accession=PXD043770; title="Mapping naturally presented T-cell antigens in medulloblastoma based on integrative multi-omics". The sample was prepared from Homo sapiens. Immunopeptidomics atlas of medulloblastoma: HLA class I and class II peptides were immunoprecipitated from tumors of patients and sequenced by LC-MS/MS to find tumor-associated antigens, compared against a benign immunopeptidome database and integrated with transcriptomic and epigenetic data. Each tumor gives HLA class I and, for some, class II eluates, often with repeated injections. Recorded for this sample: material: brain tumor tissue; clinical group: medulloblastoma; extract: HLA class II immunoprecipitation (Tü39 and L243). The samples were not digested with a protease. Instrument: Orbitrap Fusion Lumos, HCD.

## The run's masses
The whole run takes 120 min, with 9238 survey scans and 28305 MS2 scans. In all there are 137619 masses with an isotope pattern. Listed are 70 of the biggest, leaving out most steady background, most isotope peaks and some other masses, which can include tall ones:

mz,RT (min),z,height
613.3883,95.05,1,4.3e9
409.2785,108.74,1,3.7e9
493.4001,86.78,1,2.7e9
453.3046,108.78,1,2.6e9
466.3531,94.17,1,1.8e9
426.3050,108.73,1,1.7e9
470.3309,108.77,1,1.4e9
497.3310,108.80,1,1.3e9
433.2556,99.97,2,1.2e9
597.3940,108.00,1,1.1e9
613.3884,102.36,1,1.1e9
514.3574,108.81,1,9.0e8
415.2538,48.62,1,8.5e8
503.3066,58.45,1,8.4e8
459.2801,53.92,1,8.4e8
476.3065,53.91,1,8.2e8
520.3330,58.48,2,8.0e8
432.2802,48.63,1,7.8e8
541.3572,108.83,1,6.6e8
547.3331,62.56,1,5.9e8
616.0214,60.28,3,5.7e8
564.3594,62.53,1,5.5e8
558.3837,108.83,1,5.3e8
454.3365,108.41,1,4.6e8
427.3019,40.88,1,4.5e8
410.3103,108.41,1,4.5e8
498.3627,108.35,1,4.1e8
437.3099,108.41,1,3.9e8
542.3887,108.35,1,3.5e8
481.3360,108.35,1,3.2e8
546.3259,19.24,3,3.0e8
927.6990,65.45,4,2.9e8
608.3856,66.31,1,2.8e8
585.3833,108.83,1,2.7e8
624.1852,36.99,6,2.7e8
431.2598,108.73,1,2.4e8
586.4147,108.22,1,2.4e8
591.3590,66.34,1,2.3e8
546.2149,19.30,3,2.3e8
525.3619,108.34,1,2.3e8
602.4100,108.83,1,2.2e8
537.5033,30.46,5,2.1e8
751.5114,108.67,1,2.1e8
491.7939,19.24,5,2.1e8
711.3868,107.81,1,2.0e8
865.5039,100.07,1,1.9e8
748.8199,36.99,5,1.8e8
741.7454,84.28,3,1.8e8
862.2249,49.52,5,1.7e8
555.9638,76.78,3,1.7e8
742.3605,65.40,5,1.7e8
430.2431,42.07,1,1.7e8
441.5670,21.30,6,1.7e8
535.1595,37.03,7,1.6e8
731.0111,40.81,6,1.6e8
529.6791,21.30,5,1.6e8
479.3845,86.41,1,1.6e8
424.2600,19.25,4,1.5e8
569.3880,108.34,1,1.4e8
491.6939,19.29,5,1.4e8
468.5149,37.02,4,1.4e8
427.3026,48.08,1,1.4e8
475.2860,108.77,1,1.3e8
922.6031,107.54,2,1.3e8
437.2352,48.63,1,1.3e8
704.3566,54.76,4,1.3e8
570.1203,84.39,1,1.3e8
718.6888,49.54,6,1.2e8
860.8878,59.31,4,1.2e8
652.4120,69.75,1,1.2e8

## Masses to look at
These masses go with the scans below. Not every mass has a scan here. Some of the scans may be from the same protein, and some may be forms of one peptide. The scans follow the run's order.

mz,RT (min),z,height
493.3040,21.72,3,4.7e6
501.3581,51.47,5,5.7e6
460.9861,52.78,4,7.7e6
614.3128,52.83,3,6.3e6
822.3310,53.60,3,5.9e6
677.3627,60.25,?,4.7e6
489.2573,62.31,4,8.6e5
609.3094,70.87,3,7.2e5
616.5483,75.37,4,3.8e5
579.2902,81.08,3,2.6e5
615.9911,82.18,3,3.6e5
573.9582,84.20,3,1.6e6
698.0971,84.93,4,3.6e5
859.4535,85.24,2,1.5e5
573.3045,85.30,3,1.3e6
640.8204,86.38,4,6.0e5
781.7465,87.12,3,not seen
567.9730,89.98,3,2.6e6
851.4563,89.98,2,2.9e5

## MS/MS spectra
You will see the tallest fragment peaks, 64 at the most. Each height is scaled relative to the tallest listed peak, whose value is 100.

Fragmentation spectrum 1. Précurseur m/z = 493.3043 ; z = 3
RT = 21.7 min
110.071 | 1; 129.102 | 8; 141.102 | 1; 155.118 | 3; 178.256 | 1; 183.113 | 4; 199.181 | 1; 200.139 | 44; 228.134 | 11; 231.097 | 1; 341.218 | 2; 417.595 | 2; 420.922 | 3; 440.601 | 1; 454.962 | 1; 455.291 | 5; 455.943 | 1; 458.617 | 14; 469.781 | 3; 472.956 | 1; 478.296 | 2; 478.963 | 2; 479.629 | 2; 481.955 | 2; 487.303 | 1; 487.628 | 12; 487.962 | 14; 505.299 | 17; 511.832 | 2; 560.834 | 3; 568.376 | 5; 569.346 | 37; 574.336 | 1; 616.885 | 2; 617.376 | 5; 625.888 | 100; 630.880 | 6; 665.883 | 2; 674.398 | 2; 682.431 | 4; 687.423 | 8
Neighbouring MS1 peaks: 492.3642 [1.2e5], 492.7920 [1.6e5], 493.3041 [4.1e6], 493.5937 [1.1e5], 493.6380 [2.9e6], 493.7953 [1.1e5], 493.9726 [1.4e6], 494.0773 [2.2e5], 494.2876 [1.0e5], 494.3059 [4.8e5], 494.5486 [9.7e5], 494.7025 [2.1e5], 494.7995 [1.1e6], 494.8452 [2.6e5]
Peak labels: 231.097 = y2 +PD; 469.781 = y8++; 505.299 = y9++ +A; 569.346 = y10++ +K; 625.888 = y11++ +I; 417.595 = y11+++; 682.431 = y12++ +I; 455.291 = y12+++; 228.134 = b2 +NI; 341.218 = b3 +I; 560.834 = y10-NH3++; 616.885 = y11-H2O++; 617.376 = y11-NH3++; 200.139 = a2; 487.303 = prec-H2O+++; 487.628 = prec-NH3+++; 487.962 = prec-NH3+++ iso1
Peptide call: NIIKAAPRKRVPD
Match confidence: firm
Protein: T-complex protein 1 subunit beta (CCT2, P78371)

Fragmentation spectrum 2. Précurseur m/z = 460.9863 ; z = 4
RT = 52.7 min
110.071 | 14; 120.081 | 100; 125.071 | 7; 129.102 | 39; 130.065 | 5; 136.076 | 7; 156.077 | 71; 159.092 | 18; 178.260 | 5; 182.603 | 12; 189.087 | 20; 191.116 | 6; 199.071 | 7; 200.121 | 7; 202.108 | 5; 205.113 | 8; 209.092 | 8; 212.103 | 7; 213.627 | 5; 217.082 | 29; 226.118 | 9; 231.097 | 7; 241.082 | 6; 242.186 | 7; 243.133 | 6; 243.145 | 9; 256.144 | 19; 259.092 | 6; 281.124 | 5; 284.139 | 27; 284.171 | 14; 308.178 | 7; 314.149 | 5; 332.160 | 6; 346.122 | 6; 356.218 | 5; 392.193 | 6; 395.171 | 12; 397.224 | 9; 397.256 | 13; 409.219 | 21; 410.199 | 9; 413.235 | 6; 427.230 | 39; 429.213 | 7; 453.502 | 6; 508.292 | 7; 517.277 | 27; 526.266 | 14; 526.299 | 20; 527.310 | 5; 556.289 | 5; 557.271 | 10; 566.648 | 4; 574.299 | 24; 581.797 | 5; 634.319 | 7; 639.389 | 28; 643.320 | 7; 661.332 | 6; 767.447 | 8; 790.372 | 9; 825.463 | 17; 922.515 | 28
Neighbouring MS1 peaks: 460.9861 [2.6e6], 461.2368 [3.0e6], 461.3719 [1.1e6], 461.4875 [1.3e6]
Peak labels: 156.077 = y1 +H; 284.171 = y2 +K; 397.256 = y3 +I; 526.299 = y4 +E; 639.389 = y5 +L; 825.463 = y6 +W; 413.235 = y6++; 922.515 = y7 +P; 308.178 = y7+++; 634.319 = y10++ +SEE; 243.145 = b2 +KN; 427.230 = b4 +PS; 574.299 = b5 +F; 661.332 = b6 +S; 790.372 = b7 +E; 508.292 = y4-H2O; 517.277 = y8-H2O++; 581.797 = y9-H2O++; 226.118 = b2-NH3; 409.219 = b4-H2O; 410.199 = b4-NH3; 205.113 = b4-H2O++; 556.289 = b5-H2O; 557.271 = b5-NH3; 643.320 = b6-H2O; 189.087 = int SE-CO; 199.071 = int SE-H2O; 212.103 = int NP; 217.082 = int SE; 231.097 = int EE-CO; 241.082 = int EE-H2O; 242.186 = int IK; 243.133 = int LE; 256.144 = int PW-CO; 259.092 = int EE; 284.139 = int PW; 314.149 = int PSF-H2O; 332.160 = int PSF; 346.122 = int SEE; 356.218 = int LEI; 397.224 = int PWL; 429.213 = int WLE; 526.266 = int EPWL; 767.447 = int PWLEIK; 110.071 = imm. H; 120.081 = imm. F; 159.092 = imm. W
Peptide call: KNPSFSEEPWLEIKH
Match confidence: firm
Protein: Nesprin-2 (SYNE2, Q8WXH0)

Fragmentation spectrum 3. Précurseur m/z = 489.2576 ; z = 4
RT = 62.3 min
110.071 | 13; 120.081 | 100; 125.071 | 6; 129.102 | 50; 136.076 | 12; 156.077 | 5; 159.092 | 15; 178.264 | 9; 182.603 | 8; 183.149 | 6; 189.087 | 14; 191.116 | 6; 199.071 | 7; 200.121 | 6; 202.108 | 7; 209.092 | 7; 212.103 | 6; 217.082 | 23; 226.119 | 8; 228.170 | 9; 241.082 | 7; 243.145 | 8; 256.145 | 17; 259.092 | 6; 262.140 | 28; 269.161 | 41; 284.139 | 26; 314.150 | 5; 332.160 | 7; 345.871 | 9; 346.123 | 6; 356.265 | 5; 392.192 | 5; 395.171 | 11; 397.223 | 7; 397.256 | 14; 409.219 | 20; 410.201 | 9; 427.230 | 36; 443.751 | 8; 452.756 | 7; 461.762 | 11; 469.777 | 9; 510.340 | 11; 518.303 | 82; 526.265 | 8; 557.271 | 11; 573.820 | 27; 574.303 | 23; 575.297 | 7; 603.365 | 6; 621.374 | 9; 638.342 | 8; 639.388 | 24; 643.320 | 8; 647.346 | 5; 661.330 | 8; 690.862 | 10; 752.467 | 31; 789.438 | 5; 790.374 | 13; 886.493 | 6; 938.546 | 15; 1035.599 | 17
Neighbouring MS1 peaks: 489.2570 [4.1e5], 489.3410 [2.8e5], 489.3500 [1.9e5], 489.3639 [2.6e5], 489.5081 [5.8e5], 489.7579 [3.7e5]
Relative to scan 2, the neutral mass is about 113.09 Da heavier. Recurring here: scan 2's b2, b4, b5, b6 and b7. Moved by the same mass: scan 2's y1 to 269.161 (y2 here), y2 to 397.256 (y3 here), y3 to 510.340 (y4 here), y4 to 639.388 (y5 here), y5 to 752.467 (y6 here).
Peak labels: 269.161 = y2 +HL; 397.256 = y3 +K; 510.340 = y4 +I; 639.388 = y5 +E; 752.467 = y6 +L; 938.546 = y7 +W; 469.777 = y7++; 1035.599 = y8 +P; 518.303 = y8++; 345.871 = y8+++; 647.346 = y10++ +EE; 690.862 = y11++ +S; 243.145 = b2 +KN; 427.230 = b4 +PS; 574.303 = b5 +F; 661.330 = b6 +S; 790.374 = b7 +E; 621.374 = y5-H2O; 573.820 = y9-H2O++; 638.342 = y10-H2O++; 226.119 = b2-NH3; 409.219 = b4-H2O; 410.201 = b4-NH3; 557.271 = b5-NH3; 643.320 = b6-H2O; 189.087 = int SE-CO; 199.071 = int SE-H2O; 212.103 = int NP; 217.082 = int SE; 241.082 = int EE-H2O; 256.145 = int PW-CO; 259.092 = int EE; 284.139 = int PW; 314.150 = int PSF-H2O; 332.160 = int PSF; 346.123 = int SEE; 397.223 = int PWL; 526.265 = int EPWL; 110.071 = imm. H; 120.081 = imm. F; 159.092 = imm. W
Peptide call: KNPSFSEEPWLEIKHL
Match confidence: firm
Protein: Nesprin-2 (SYNE2, Q8WXH0)

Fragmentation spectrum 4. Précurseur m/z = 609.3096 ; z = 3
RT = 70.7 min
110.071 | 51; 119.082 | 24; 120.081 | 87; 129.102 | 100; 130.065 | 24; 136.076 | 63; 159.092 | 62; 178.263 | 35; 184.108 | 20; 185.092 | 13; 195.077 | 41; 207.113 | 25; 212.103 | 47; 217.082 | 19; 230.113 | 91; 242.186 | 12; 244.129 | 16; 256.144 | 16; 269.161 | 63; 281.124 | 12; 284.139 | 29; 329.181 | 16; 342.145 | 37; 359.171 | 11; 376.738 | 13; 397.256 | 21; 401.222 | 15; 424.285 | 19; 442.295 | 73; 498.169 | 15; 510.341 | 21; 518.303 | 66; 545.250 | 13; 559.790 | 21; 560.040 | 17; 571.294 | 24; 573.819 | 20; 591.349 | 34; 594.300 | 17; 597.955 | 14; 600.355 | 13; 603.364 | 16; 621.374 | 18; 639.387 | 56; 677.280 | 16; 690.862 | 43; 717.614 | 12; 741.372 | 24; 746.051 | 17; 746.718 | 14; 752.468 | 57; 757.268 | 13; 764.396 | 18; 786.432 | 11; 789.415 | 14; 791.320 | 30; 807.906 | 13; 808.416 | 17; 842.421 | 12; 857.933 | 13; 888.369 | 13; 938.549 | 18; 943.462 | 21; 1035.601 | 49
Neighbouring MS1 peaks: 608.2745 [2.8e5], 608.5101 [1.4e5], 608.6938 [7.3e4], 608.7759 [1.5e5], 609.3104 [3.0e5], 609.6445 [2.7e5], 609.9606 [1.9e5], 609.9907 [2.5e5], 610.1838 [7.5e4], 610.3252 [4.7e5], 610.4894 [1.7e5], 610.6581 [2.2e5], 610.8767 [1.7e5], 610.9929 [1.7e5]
Against scan 3, this peptide measures about 128.09 Da lighter. Recurring here: scan 3's y3, y4, y5, y6, y7, y8, y8++ and y11++.
Peak labels: 269.161 = y2 +HL; 397.256 = y3 +K; 510.341 = y4 +I; 639.387 = y5 +E; 752.468 = y6 +L; 376.738 = y6++; 938.549 = y7 +W; 1035.601 = y8 +P; 518.303 = y8++; 690.862 = y11++ +SEE; 764.396 = y12++ +F; 807.906 = y13++ +S; 571.294 = y14+++ +P; 212.103 = b2 +NP; 791.320 = b7; 888.369 = b8 +P; 621.374 = y5-H2O; 573.819 = y9-H2O++; 195.077 = b2-NH3; 281.124 = b3-H2O; 184.108 = a2; 185.092 = int PS; 217.082 = int SE; 256.144 = int PW-CO; 284.139 = int PW; 677.280 = int PSFSEE; 110.071 = imm. H; 120.081 = imm. F; 159.092 = imm. W
Peptide call: NPSFSEEPWLEIKHL
Match confidence: firm
Protein: Nesprin-2 (SYNE2, Q8WXH0)
Likely co-fragmented peptide: KIPNFWVTTFVNHPQ (3+), giving 242.186 = b2; 244.129 = y2; 594.300 = y5; 741.372 = y6; 786.432 = b6; 842.421 = y7; 943.462 = y8

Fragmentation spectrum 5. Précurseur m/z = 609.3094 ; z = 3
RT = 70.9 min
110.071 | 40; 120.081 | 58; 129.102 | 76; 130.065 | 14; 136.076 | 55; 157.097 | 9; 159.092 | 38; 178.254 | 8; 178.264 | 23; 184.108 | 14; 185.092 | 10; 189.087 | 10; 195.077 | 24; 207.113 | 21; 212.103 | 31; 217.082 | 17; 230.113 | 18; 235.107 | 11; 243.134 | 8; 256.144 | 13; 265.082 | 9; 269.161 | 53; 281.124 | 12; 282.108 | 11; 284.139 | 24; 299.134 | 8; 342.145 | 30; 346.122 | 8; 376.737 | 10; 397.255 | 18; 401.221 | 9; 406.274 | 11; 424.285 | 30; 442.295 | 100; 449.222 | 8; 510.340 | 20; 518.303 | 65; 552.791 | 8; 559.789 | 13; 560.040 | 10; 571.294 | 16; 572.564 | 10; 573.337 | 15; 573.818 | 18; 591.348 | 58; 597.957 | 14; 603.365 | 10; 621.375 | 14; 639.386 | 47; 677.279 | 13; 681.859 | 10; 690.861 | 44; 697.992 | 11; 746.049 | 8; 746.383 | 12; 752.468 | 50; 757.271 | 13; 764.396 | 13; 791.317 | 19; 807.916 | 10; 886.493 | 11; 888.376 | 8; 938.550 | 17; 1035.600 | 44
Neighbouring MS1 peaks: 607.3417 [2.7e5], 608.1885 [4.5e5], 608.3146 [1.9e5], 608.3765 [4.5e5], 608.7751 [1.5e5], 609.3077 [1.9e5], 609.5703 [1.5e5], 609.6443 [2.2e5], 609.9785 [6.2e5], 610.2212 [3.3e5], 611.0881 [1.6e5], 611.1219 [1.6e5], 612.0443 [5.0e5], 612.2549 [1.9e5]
The same precursor as scan 4 and at about the same time. Shared peaks include that scan's y6++, y7, y8, y8++, y11++, y12++, y13++ and y14+++.
Peak labels: 269.161 = y2 +HL; 397.255 = y3 +K; 510.340 = y4 +I; 639.386 = y5 +E; 752.468 = y6 +L; 376.737 = y6++; 938.550 = y7 +W; 1035.600 = y8 +P; 518.303 = y8++; 690.861 = y11++ +SEE; 764.396 = y12++ +F; 807.916 = y13++ +S; 571.294 = y14+++ +P; 212.103 = b2 +NP; 299.134 = b3 +S; 791.317 = b7; 888.376 = b8 +P; 621.375 = y5-H2O; 573.818 = y9-H2O++; 681.859 = y11-H2O++; 195.077 = b2-NH3; 281.124 = b3-H2O; 282.108 = b3-NH3; 184.108 = a2; 157.097 = int PS-CO; 185.092 = int PS; 189.087 = int SE-CO; 207.113 = int SF-CO; 217.082 = int SE; 235.107 = int SF; 243.134 = int LE; 256.144 = int PW-CO; 284.139 = int PW; 346.122 = int SEE; 677.279 = int PSFSEE; 110.071 = imm. H; 120.081 = imm. F; 159.092 = imm. W
Peptide call: NPSFSEEPWLEIKHL
Match confidence: firm
Protein: Nesprin-2 (SYNE2, Q8WXH0)

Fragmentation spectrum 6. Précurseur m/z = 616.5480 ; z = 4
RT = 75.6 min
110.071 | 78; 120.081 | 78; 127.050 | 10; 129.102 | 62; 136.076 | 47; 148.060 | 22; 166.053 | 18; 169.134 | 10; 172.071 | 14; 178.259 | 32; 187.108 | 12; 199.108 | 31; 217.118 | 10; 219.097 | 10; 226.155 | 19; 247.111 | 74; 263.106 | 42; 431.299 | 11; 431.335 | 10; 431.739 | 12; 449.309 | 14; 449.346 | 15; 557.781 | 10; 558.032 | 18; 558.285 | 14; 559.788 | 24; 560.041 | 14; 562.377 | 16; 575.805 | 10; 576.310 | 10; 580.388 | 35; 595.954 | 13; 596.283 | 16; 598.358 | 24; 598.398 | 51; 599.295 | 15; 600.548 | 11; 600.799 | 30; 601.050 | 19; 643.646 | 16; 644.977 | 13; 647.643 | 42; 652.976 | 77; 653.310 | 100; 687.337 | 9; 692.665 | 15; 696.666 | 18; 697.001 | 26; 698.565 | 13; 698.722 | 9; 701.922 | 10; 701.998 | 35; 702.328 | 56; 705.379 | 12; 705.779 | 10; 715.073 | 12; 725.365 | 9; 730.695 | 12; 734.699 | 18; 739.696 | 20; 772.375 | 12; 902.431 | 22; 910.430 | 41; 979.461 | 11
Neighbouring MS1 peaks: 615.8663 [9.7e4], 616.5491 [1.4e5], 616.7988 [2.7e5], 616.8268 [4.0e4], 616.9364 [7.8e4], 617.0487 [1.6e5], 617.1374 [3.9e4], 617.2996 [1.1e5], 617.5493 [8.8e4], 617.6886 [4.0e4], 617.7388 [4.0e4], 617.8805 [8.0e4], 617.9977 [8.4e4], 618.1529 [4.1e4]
Peak labels: 166.053 = y1 +M(ox); 263.106 = y2 +P; 172.071 = b2 +GN; 902.431 = b16++; 647.643 = b17+++ +H; 696.666 = b18+++ +F; 199.108 = y2-CH4SO; 725.365 = y6-CH4SO; 600.548 = prec-CH4SO++++; 110.071 = imm. H; 120.081 = imm. F; 600.799 = prec-CH4SO++++ iso1; 601.050 = prec-CH4SO++++ iso2; 697.001 = b18+++ iso1
Peptide call: GNPKSDEMNVKVLDFEHFLPM(ox)
Match confidence: tentative
Not ruled out: GNPKSDEM(ox)NVKVLDFEHFLPM, speculative
These differ only in where the modification sits.
Protein: Myosin light polypeptide 6 (MYL6, P60660)

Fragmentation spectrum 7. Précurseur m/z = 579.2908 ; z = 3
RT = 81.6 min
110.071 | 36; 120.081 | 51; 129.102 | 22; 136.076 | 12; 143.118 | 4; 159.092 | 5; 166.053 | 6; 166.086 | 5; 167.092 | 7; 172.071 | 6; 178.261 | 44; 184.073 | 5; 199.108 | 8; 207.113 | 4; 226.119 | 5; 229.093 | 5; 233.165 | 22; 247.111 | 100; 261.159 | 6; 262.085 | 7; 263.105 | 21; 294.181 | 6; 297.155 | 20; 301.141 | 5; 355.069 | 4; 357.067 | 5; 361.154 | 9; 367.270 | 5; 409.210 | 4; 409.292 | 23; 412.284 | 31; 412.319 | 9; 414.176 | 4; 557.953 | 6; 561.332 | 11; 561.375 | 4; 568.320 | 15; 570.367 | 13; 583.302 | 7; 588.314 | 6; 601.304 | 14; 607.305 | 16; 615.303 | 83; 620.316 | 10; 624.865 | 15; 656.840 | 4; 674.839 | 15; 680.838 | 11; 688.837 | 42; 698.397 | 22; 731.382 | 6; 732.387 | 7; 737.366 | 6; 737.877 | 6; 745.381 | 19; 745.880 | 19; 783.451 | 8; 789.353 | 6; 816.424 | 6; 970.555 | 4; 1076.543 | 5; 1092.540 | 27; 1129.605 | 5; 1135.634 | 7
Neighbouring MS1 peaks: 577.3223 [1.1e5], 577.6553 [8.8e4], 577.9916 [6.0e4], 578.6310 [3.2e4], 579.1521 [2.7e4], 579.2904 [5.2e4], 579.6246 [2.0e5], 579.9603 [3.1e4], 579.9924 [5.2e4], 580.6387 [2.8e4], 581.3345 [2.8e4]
Peak labels: 247.111 = y2 +PM; 262.085 = b2 +M(ox)N; 361.154 = b3 +V; 588.314 = b5 +KV; 816.424 = b7 +LD; 1092.540 = b9 +FE; 615.303 = b10++ +H; 688.837 = b11++ +F; 745.381 = b12++ +L; 297.155 = b3-CH4SO; 557.953 = prec-CH4SO+++; 233.165 = int FL-CO; 261.159 = int FL; 414.176 = int FEH; 110.071 = imm. H; 120.081 = imm. F; 745.880 = b12++ iso1
Peptide call: M(ox)NVKVLDFEHFLPM
Match confidence: firm
Protein: Myosin light polypeptide 6 (MYL6, P60660)

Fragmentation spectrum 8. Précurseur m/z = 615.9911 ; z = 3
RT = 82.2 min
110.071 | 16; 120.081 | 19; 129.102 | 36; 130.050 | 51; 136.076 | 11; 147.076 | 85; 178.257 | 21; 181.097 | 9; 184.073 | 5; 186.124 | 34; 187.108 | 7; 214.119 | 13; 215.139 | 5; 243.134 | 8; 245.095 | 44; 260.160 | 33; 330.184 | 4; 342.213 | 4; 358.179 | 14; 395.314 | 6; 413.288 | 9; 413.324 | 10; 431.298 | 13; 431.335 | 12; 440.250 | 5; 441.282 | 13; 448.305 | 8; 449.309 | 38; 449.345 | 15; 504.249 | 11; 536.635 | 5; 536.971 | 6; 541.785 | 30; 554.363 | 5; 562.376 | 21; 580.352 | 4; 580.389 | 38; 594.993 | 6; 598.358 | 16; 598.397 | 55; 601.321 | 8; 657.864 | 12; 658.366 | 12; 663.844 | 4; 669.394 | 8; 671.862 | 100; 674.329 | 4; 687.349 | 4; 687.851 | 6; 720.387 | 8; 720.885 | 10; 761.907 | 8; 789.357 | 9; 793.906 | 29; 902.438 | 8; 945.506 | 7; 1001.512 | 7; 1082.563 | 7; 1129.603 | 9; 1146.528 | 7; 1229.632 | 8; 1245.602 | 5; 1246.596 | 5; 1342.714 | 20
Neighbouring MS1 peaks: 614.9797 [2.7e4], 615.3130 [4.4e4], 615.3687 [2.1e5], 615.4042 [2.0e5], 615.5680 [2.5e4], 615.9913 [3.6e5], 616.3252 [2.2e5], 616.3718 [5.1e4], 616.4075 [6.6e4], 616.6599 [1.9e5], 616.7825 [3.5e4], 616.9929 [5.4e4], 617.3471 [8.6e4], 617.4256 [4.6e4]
Peak labels: 147.076 = y1 +Q; 260.160 = y2 +L; 504.249 = y4 +PM(ox); 214.119 = b2 +NV; 342.213 = b3 +K; 441.282 = b4 +V; 554.363 = b5 +L; 669.394 = b6 +D; 945.506 = b8 +FE; 1082.563 = b9 +H; 541.785 = b9++; 1229.632 = b10 +F; 1342.714 = b11 +L; 671.862 = b11++; 720.387 = b12++ +P; 793.906 = b13++ +M(ox); 130.050 = y1-NH3; 243.134 = y2-NH3; 440.250 = y4-CH4SO; 186.124 = a2; 413.288 = a4; 245.095 = int PM(ox); 358.179 = int LPM(ox); 110.071 = imm. H; 120.081 = imm. F; 720.885 = b12++ iso1
Peptide call: NVKVLDFEHFLPM(ox)LQ
Match confidence: firm
Protein: Myosin light polypeptide 6 (MYL6, P60660)

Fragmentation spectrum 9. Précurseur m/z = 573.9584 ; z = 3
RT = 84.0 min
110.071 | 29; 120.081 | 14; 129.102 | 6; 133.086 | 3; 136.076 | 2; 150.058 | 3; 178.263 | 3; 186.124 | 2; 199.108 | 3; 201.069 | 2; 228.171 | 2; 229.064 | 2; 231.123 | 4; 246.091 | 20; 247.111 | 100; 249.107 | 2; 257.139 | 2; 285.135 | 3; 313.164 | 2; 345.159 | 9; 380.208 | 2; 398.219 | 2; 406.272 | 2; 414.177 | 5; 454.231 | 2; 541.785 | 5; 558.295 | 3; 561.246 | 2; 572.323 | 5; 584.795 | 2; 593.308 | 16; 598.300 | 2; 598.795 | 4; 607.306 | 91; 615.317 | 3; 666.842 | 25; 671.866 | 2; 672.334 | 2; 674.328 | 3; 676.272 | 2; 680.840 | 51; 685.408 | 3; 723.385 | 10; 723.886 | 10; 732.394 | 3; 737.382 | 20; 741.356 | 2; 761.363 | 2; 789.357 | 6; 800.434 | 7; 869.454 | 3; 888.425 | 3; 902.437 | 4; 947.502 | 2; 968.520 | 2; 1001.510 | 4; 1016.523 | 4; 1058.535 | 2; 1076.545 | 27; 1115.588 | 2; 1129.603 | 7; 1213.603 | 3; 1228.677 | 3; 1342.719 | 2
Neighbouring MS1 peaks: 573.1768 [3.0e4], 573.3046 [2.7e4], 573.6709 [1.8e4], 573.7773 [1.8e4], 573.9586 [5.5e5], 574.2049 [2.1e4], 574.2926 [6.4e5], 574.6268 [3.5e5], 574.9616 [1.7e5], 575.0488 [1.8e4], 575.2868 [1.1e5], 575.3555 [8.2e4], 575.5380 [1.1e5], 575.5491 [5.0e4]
Compared with scan 7, this peptide measures about 16.00 Da lighter. The peaks in common include that scan's y2. Moved by the same mass: that scan's b2 to 246.091, b3 to 345.159, b5 to 572.323, b7 to 800.434, b9 to 1076.545.
Peak labels: 150.058 = y1 +M; 247.111 = y2 +P; 246.091 = b2 +MN; 345.159 = b3 +V; 572.323 = b5 +KV; 685.408 = b6 +L; 800.434 = b7 +D; 947.502 = b8 +F; 1076.545 = b9 +E; 1213.603 = b10 +H; 607.306 = b10++; 680.840 = b11++ +F; 737.382 = b12++ +L; 229.064 = b2-NH3; 1058.535 = b9-H2O; 598.300 = b10-H2O++; 598.795 = b10-NH3++; 228.171 = int VK; 257.139 = int HF-CO; 285.135 = int HF; 398.219 = int HFL; 414.177 = int FEH; 561.246 = int FEHF; 110.071 = imm. H; 120.081 = imm. F
Peptide call: MNVKVLDFEHFLPM
Match confidence: firm
Protein: Myosin light polypeptide 6 (MYL6, P60660)

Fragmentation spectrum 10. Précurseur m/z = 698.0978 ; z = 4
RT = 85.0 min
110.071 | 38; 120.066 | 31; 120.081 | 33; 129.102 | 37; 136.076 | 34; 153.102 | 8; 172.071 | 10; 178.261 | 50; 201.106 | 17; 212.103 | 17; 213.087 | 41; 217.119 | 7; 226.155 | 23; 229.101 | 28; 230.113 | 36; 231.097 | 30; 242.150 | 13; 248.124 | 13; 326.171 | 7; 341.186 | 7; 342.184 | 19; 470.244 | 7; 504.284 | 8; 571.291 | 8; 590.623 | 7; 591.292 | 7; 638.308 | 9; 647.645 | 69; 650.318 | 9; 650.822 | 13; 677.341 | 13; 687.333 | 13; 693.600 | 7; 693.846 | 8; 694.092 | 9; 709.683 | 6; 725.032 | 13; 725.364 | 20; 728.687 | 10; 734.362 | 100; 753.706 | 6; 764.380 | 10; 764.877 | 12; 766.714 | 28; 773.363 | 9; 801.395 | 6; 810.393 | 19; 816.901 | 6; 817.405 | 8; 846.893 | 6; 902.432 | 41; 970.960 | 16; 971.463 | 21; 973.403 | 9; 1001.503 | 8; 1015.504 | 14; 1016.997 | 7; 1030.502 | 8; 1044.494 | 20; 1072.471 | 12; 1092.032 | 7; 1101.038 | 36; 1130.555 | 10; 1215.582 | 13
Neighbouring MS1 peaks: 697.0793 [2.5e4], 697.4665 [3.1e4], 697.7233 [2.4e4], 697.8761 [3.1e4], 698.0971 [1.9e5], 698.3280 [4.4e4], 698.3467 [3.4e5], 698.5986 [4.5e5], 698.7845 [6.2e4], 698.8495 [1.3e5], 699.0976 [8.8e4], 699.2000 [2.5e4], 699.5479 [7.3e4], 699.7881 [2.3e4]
Peak labels: 120.066 = y1 +T; 248.124 = y2 +Q; 172.071 = b2 +GN; 973.403 = b9; 1072.471 = b10 +V; 650.318 = b12++ +KV; 764.380 = b14++ +LD; 902.432 = b16++ +FE; 970.960 = b17++ +H; 647.645 = b17+++; 1044.494 = b18++ +F; 1101.038 = b19++ +L; 734.362 = b19+++; 766.714 = b20+++ +P; 810.393 = b21+++ +M; 230.113 = y2-H2O; 231.097 = y2-NH3; 571.291 = y5-H2O; 1092.032 = b19-H2O++; 693.600 = prec-H2O++++; 693.846 = prec-NH3++++; 201.106 = int PM-CO; 212.103 = int NP; 226.155 = int PK; 229.101 = int PM; 242.150 = int LQ; 342.184 = int LPM; 470.244 = int PMLQ; 110.071 = imm. H; 120.081 = imm. F; 650.822 = b12++ iso1; 694.092 = prec-NH3++++ iso1; 764.877 = b14++ iso1; 971.463 = b17++ iso1
Peptide call: GNPKSDEMNVKVLDFEHFLPMLQT
Match confidence: firm
Protein: Myosin light polypeptide 6 (MYL6, P60660)

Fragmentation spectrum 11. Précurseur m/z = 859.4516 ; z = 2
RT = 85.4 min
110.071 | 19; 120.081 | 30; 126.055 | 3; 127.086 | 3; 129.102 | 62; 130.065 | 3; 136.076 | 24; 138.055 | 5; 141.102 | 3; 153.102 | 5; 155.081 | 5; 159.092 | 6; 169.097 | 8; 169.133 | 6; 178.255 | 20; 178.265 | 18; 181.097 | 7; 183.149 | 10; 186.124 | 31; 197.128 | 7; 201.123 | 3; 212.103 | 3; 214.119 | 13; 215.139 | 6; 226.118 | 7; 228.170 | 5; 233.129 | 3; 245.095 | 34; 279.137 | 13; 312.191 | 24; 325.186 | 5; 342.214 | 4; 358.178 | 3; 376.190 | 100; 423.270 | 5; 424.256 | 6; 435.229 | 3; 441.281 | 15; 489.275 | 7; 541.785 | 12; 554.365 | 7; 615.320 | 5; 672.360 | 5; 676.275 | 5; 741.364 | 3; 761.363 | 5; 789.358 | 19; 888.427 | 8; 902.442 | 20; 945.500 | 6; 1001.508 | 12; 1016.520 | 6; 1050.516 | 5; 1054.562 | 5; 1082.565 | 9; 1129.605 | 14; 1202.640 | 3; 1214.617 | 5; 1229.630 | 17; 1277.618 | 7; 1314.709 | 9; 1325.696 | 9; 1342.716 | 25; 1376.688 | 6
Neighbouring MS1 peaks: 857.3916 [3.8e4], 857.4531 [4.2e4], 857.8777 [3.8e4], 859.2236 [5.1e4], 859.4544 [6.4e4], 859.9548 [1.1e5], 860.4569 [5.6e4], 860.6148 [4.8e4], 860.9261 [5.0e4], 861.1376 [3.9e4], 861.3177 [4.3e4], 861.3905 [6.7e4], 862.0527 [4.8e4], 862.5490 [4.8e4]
Compared with scan 8, the neutral mass is about 128.06 Da lighter. Shared peaks include that scan's b3, b4, b5, b8, b9, b9++, b10 and b11. Moved by the same mass: that scan's y4 to 376.190 (y3 here).
Peak labels: 279.137 = y2 +M(ox)L; 376.190 = y3 +P; 489.275 = y4 +L; 902.442 = y7 +EHF; 1277.618 = y10 +LDF; 1376.688 = y11 +V; 214.119 = b2 +NV; 342.214 = b3 +K; 441.281 = b4 +V; 554.365 = b5 +L; 945.500 = b8 +DFE; 1082.565 = b9 +H; 541.785 = b9++; 1229.630 = b10 +F; 615.320 = b10++; 1342.716 = b11 +L; 215.139 = y2-CH4SO; 312.191 = y3-CH4SO; 358.178 = y3-H2O; 325.186 = b3-NH3; 423.270 = b4-H2O; 424.256 = b4-NH3; 1325.696 = b11-NH3; 186.124 = a2; 1054.562 = a9; 228.170 = int VK; 245.095 = int PM(ox); 110.071 = imm. H; 120.081 = imm. F
Peptide call: NVKVLDFEHFLPM(ox)L
Match confidence: firm
Protein: Myosin light polypeptide 6 (MYL6, P60660)

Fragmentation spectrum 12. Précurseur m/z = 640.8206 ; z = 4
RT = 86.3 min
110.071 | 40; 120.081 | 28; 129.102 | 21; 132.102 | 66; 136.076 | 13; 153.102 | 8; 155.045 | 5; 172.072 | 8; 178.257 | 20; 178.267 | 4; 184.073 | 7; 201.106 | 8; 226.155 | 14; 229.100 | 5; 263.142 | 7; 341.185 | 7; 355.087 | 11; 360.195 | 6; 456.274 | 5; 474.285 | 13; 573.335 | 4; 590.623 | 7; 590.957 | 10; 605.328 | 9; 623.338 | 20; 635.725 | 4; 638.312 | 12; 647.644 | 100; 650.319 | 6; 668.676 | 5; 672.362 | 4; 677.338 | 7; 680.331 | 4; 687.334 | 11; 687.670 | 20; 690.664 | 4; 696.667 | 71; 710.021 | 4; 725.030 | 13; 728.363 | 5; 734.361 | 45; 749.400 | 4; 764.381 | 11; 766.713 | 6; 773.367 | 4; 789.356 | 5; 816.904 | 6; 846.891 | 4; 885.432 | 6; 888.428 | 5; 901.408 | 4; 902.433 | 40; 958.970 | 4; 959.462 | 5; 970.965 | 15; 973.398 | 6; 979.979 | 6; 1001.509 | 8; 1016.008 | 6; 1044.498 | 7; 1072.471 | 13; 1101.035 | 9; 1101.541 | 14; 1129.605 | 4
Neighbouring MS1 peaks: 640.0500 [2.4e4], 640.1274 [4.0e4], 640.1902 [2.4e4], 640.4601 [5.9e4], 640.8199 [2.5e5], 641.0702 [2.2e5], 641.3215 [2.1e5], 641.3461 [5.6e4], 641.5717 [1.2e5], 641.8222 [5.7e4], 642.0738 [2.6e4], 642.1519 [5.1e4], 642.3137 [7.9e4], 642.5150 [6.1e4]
Compared with scan 10, this peptide measures about 229.11 Da lighter. Recurring here: that scan's b14++, b16++, b17++, b17+++, b18++, b19++, b19+++ and b20+++.
Peak labels: 132.102 = y1 +L; 263.142 = y2 +M; 360.195 = y3 +P; 172.072 = b2 +GN; 973.398 = b9; 1072.471 = b10 +V; 650.319 = b12++ +KV; 764.381 = b14++ +LD; 902.433 = b16++ +FE; 970.965 = b17++ +H; 647.644 = b17+++; 1044.498 = b18++ +F; 696.667 = b18+++; 1101.035 = b19++ +L; 734.361 = b19+++; 766.713 = b20+++ +P; 155.045 = b2-NH3; 201.106 = int PM-CO; 226.155 = int PK; 229.100 = int PM; 110.071 = imm. H; 120.081 = imm. F; 1101.541 = b19++ iso1
Peptide call: GNPKSDEMNVKVLDFEHFLPML
Match confidence: firm
Protein: Myosin light polypeptide 6 (MYL6, P60660)

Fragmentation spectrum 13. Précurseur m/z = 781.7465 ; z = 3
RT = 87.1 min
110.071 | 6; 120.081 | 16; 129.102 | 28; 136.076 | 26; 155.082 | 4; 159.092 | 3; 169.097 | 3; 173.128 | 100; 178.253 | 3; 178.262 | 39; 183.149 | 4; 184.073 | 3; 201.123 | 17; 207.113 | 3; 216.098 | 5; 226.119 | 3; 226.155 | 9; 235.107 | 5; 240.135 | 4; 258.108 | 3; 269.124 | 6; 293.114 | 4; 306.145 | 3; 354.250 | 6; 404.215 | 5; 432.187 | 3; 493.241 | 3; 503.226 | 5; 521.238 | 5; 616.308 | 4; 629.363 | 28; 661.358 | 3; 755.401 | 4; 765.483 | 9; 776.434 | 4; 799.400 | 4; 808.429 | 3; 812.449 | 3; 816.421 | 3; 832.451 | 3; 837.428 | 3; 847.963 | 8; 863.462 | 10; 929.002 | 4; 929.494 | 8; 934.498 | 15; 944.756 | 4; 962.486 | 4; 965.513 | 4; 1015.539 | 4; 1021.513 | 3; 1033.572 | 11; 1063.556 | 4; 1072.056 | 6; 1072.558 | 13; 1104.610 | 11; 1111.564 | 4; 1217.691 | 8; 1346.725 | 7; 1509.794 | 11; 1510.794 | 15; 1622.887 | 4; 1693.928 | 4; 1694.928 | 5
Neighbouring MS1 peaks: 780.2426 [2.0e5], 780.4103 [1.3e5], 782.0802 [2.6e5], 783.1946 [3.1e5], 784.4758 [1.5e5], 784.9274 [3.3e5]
Peak labels: 404.215 = y3 +KQE; 629.363 = y5 +PK; 776.434 = y6 +F; 863.462 = y7 +S; 934.498 = y8 +A; 1033.572 = y9 +V; 1104.610 = y10 +A; 1217.691 = y11 +L; 1346.725 = y12 +E; 1509.794 = y13 +Y; 755.401 = y13++; 1622.887 = y14 +I; 1693.928 = y15 +A; 929.002 = y16++ +Y; 1072.056 = y20++; 201.123 = b2 +TV; 258.108 = y2-H2O; 1063.556 = y20-NH3++; 240.135 = b3-H2O; 816.421 = b9-H2O; 173.128 = a2; 207.113 = int AY-CO; 216.098 = int GGT; 226.155 = int PK; 235.107 = int AY; 293.114 = int YE; 306.145 = int AYA; 354.250 = int PKK; 120.081 = imm. F; 136.076 = imm. Y; 1072.558 = y20++ iso1; 1510.794 = y13 iso1; 1694.928 = y15 iso1
Peptide call: TVGGTAYAIYELAVASFPKKQE
Match confidence: firm
Protein: Cytochrome c oxidase subunit 7A2, mitochondrial (COX7A2, P14406)

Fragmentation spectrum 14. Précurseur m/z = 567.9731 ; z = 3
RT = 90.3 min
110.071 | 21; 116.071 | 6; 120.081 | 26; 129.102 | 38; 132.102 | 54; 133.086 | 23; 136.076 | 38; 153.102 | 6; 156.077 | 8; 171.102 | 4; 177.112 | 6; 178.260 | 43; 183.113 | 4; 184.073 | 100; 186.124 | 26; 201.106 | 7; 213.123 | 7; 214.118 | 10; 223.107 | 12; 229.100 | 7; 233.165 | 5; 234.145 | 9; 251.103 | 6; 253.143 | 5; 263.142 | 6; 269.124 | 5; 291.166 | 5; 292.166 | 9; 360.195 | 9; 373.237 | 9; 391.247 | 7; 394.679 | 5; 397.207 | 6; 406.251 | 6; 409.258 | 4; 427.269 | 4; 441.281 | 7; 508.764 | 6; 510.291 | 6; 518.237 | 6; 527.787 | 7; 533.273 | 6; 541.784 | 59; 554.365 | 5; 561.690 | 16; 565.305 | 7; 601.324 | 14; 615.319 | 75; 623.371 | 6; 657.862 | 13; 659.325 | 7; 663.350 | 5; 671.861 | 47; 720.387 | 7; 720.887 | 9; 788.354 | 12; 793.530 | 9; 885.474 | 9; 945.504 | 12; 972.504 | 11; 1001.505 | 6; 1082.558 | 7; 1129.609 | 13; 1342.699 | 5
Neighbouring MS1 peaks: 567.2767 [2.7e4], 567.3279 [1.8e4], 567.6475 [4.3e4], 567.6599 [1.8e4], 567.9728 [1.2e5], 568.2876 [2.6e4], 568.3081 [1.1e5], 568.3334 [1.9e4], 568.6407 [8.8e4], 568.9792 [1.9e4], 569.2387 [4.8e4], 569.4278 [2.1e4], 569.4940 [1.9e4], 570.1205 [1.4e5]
Compared with scan 11, the neutral mass is about 15.99 Da lighter. Recurring here: scan 11's b2, b4, b5, b8, b9, b9++ and b10++. Shifted by that mass: scan 11's y2 to 263.142, y3 to 360.195.
Peak labels: 132.102 = y1 +L; 263.142 = y2 +M; 360.195 = y3 +P; 214.118 = b2 +NV; 441.281 = b4 +KV; 554.365 = b5 +L; 945.504 = b8 +DFE; 1082.558 = b9 +H; 541.784 = b9++; 615.319 = b10++ +F; 671.861 = b11++ +L; 720.387 = b12++ +P; 533.273 = b9-NH3++; 663.350 = b11-NH3++; 186.124 = a2; 201.106 = int PM-CO; 229.100 = int PM; 110.071 = imm. H; 120.081 = imm. F; 720.887 = b12++ iso1
Peptide call: NVKVLDFEHFLPML
Match confidence: firm
Protein: Myosin light polypeptide 6 (MYL6, P60660)

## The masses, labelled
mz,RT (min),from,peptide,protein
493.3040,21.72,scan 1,NIIKAAPRKRVPD,CCT2
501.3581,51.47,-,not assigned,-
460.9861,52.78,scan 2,KNPSFSEEPWLEIKH,SYNE2
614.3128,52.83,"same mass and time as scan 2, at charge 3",KNPSFSEEPWLEIKH,SYNE2
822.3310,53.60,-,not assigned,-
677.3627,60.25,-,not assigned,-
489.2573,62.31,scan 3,KNPSFSEEPWLEIKHL,SYNE2
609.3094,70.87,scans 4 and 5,NPSFSEEPWLEIKHL,SYNE2
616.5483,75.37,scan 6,GNPKSDEMNVKVLDFEHFLPM(ox) (site uncertain),MYL6
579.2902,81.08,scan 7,M(ox)NVKVLDFEHFLPM,MYL6
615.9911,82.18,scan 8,NVKVLDFEHFLPM(ox)LQ,MYL6
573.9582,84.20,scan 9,MNVKVLDFEHFLPM,MYL6
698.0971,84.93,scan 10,GNPKSDEMNVKVLDFEHFLPMLQT,MYL6
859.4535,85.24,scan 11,NVKVLDFEHFLPM(ox)L,MYL6
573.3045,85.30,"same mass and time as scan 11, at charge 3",NVKVLDFEHFLPM(ox)L,MYL6
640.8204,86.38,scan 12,GNPKSDEMNVKVLDFEHFLPML,MYL6
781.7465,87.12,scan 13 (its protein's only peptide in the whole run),TVGGTAYAIYELAVASFPKKQE,COX7A2 (rests on one peptide)
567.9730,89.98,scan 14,NVKVLDFEHFLPML,MYL6
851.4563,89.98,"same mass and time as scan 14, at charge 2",NVKVLDFEHFLPML,MYL6

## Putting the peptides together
- Scans 2, 3, 4 and 5: 3 peptides of Nesprin-2 (SYNE2, Q8WXH0). These scans cover residues 2214-2229 of its 6885 residues.
- Scans 6, 7, 8, 9, 10, 11, 12 and 14: 6 peptides of Myosin light polypeptide 6 (MYL6, P60660). These scans cover residues 53-76 of its 151 residues.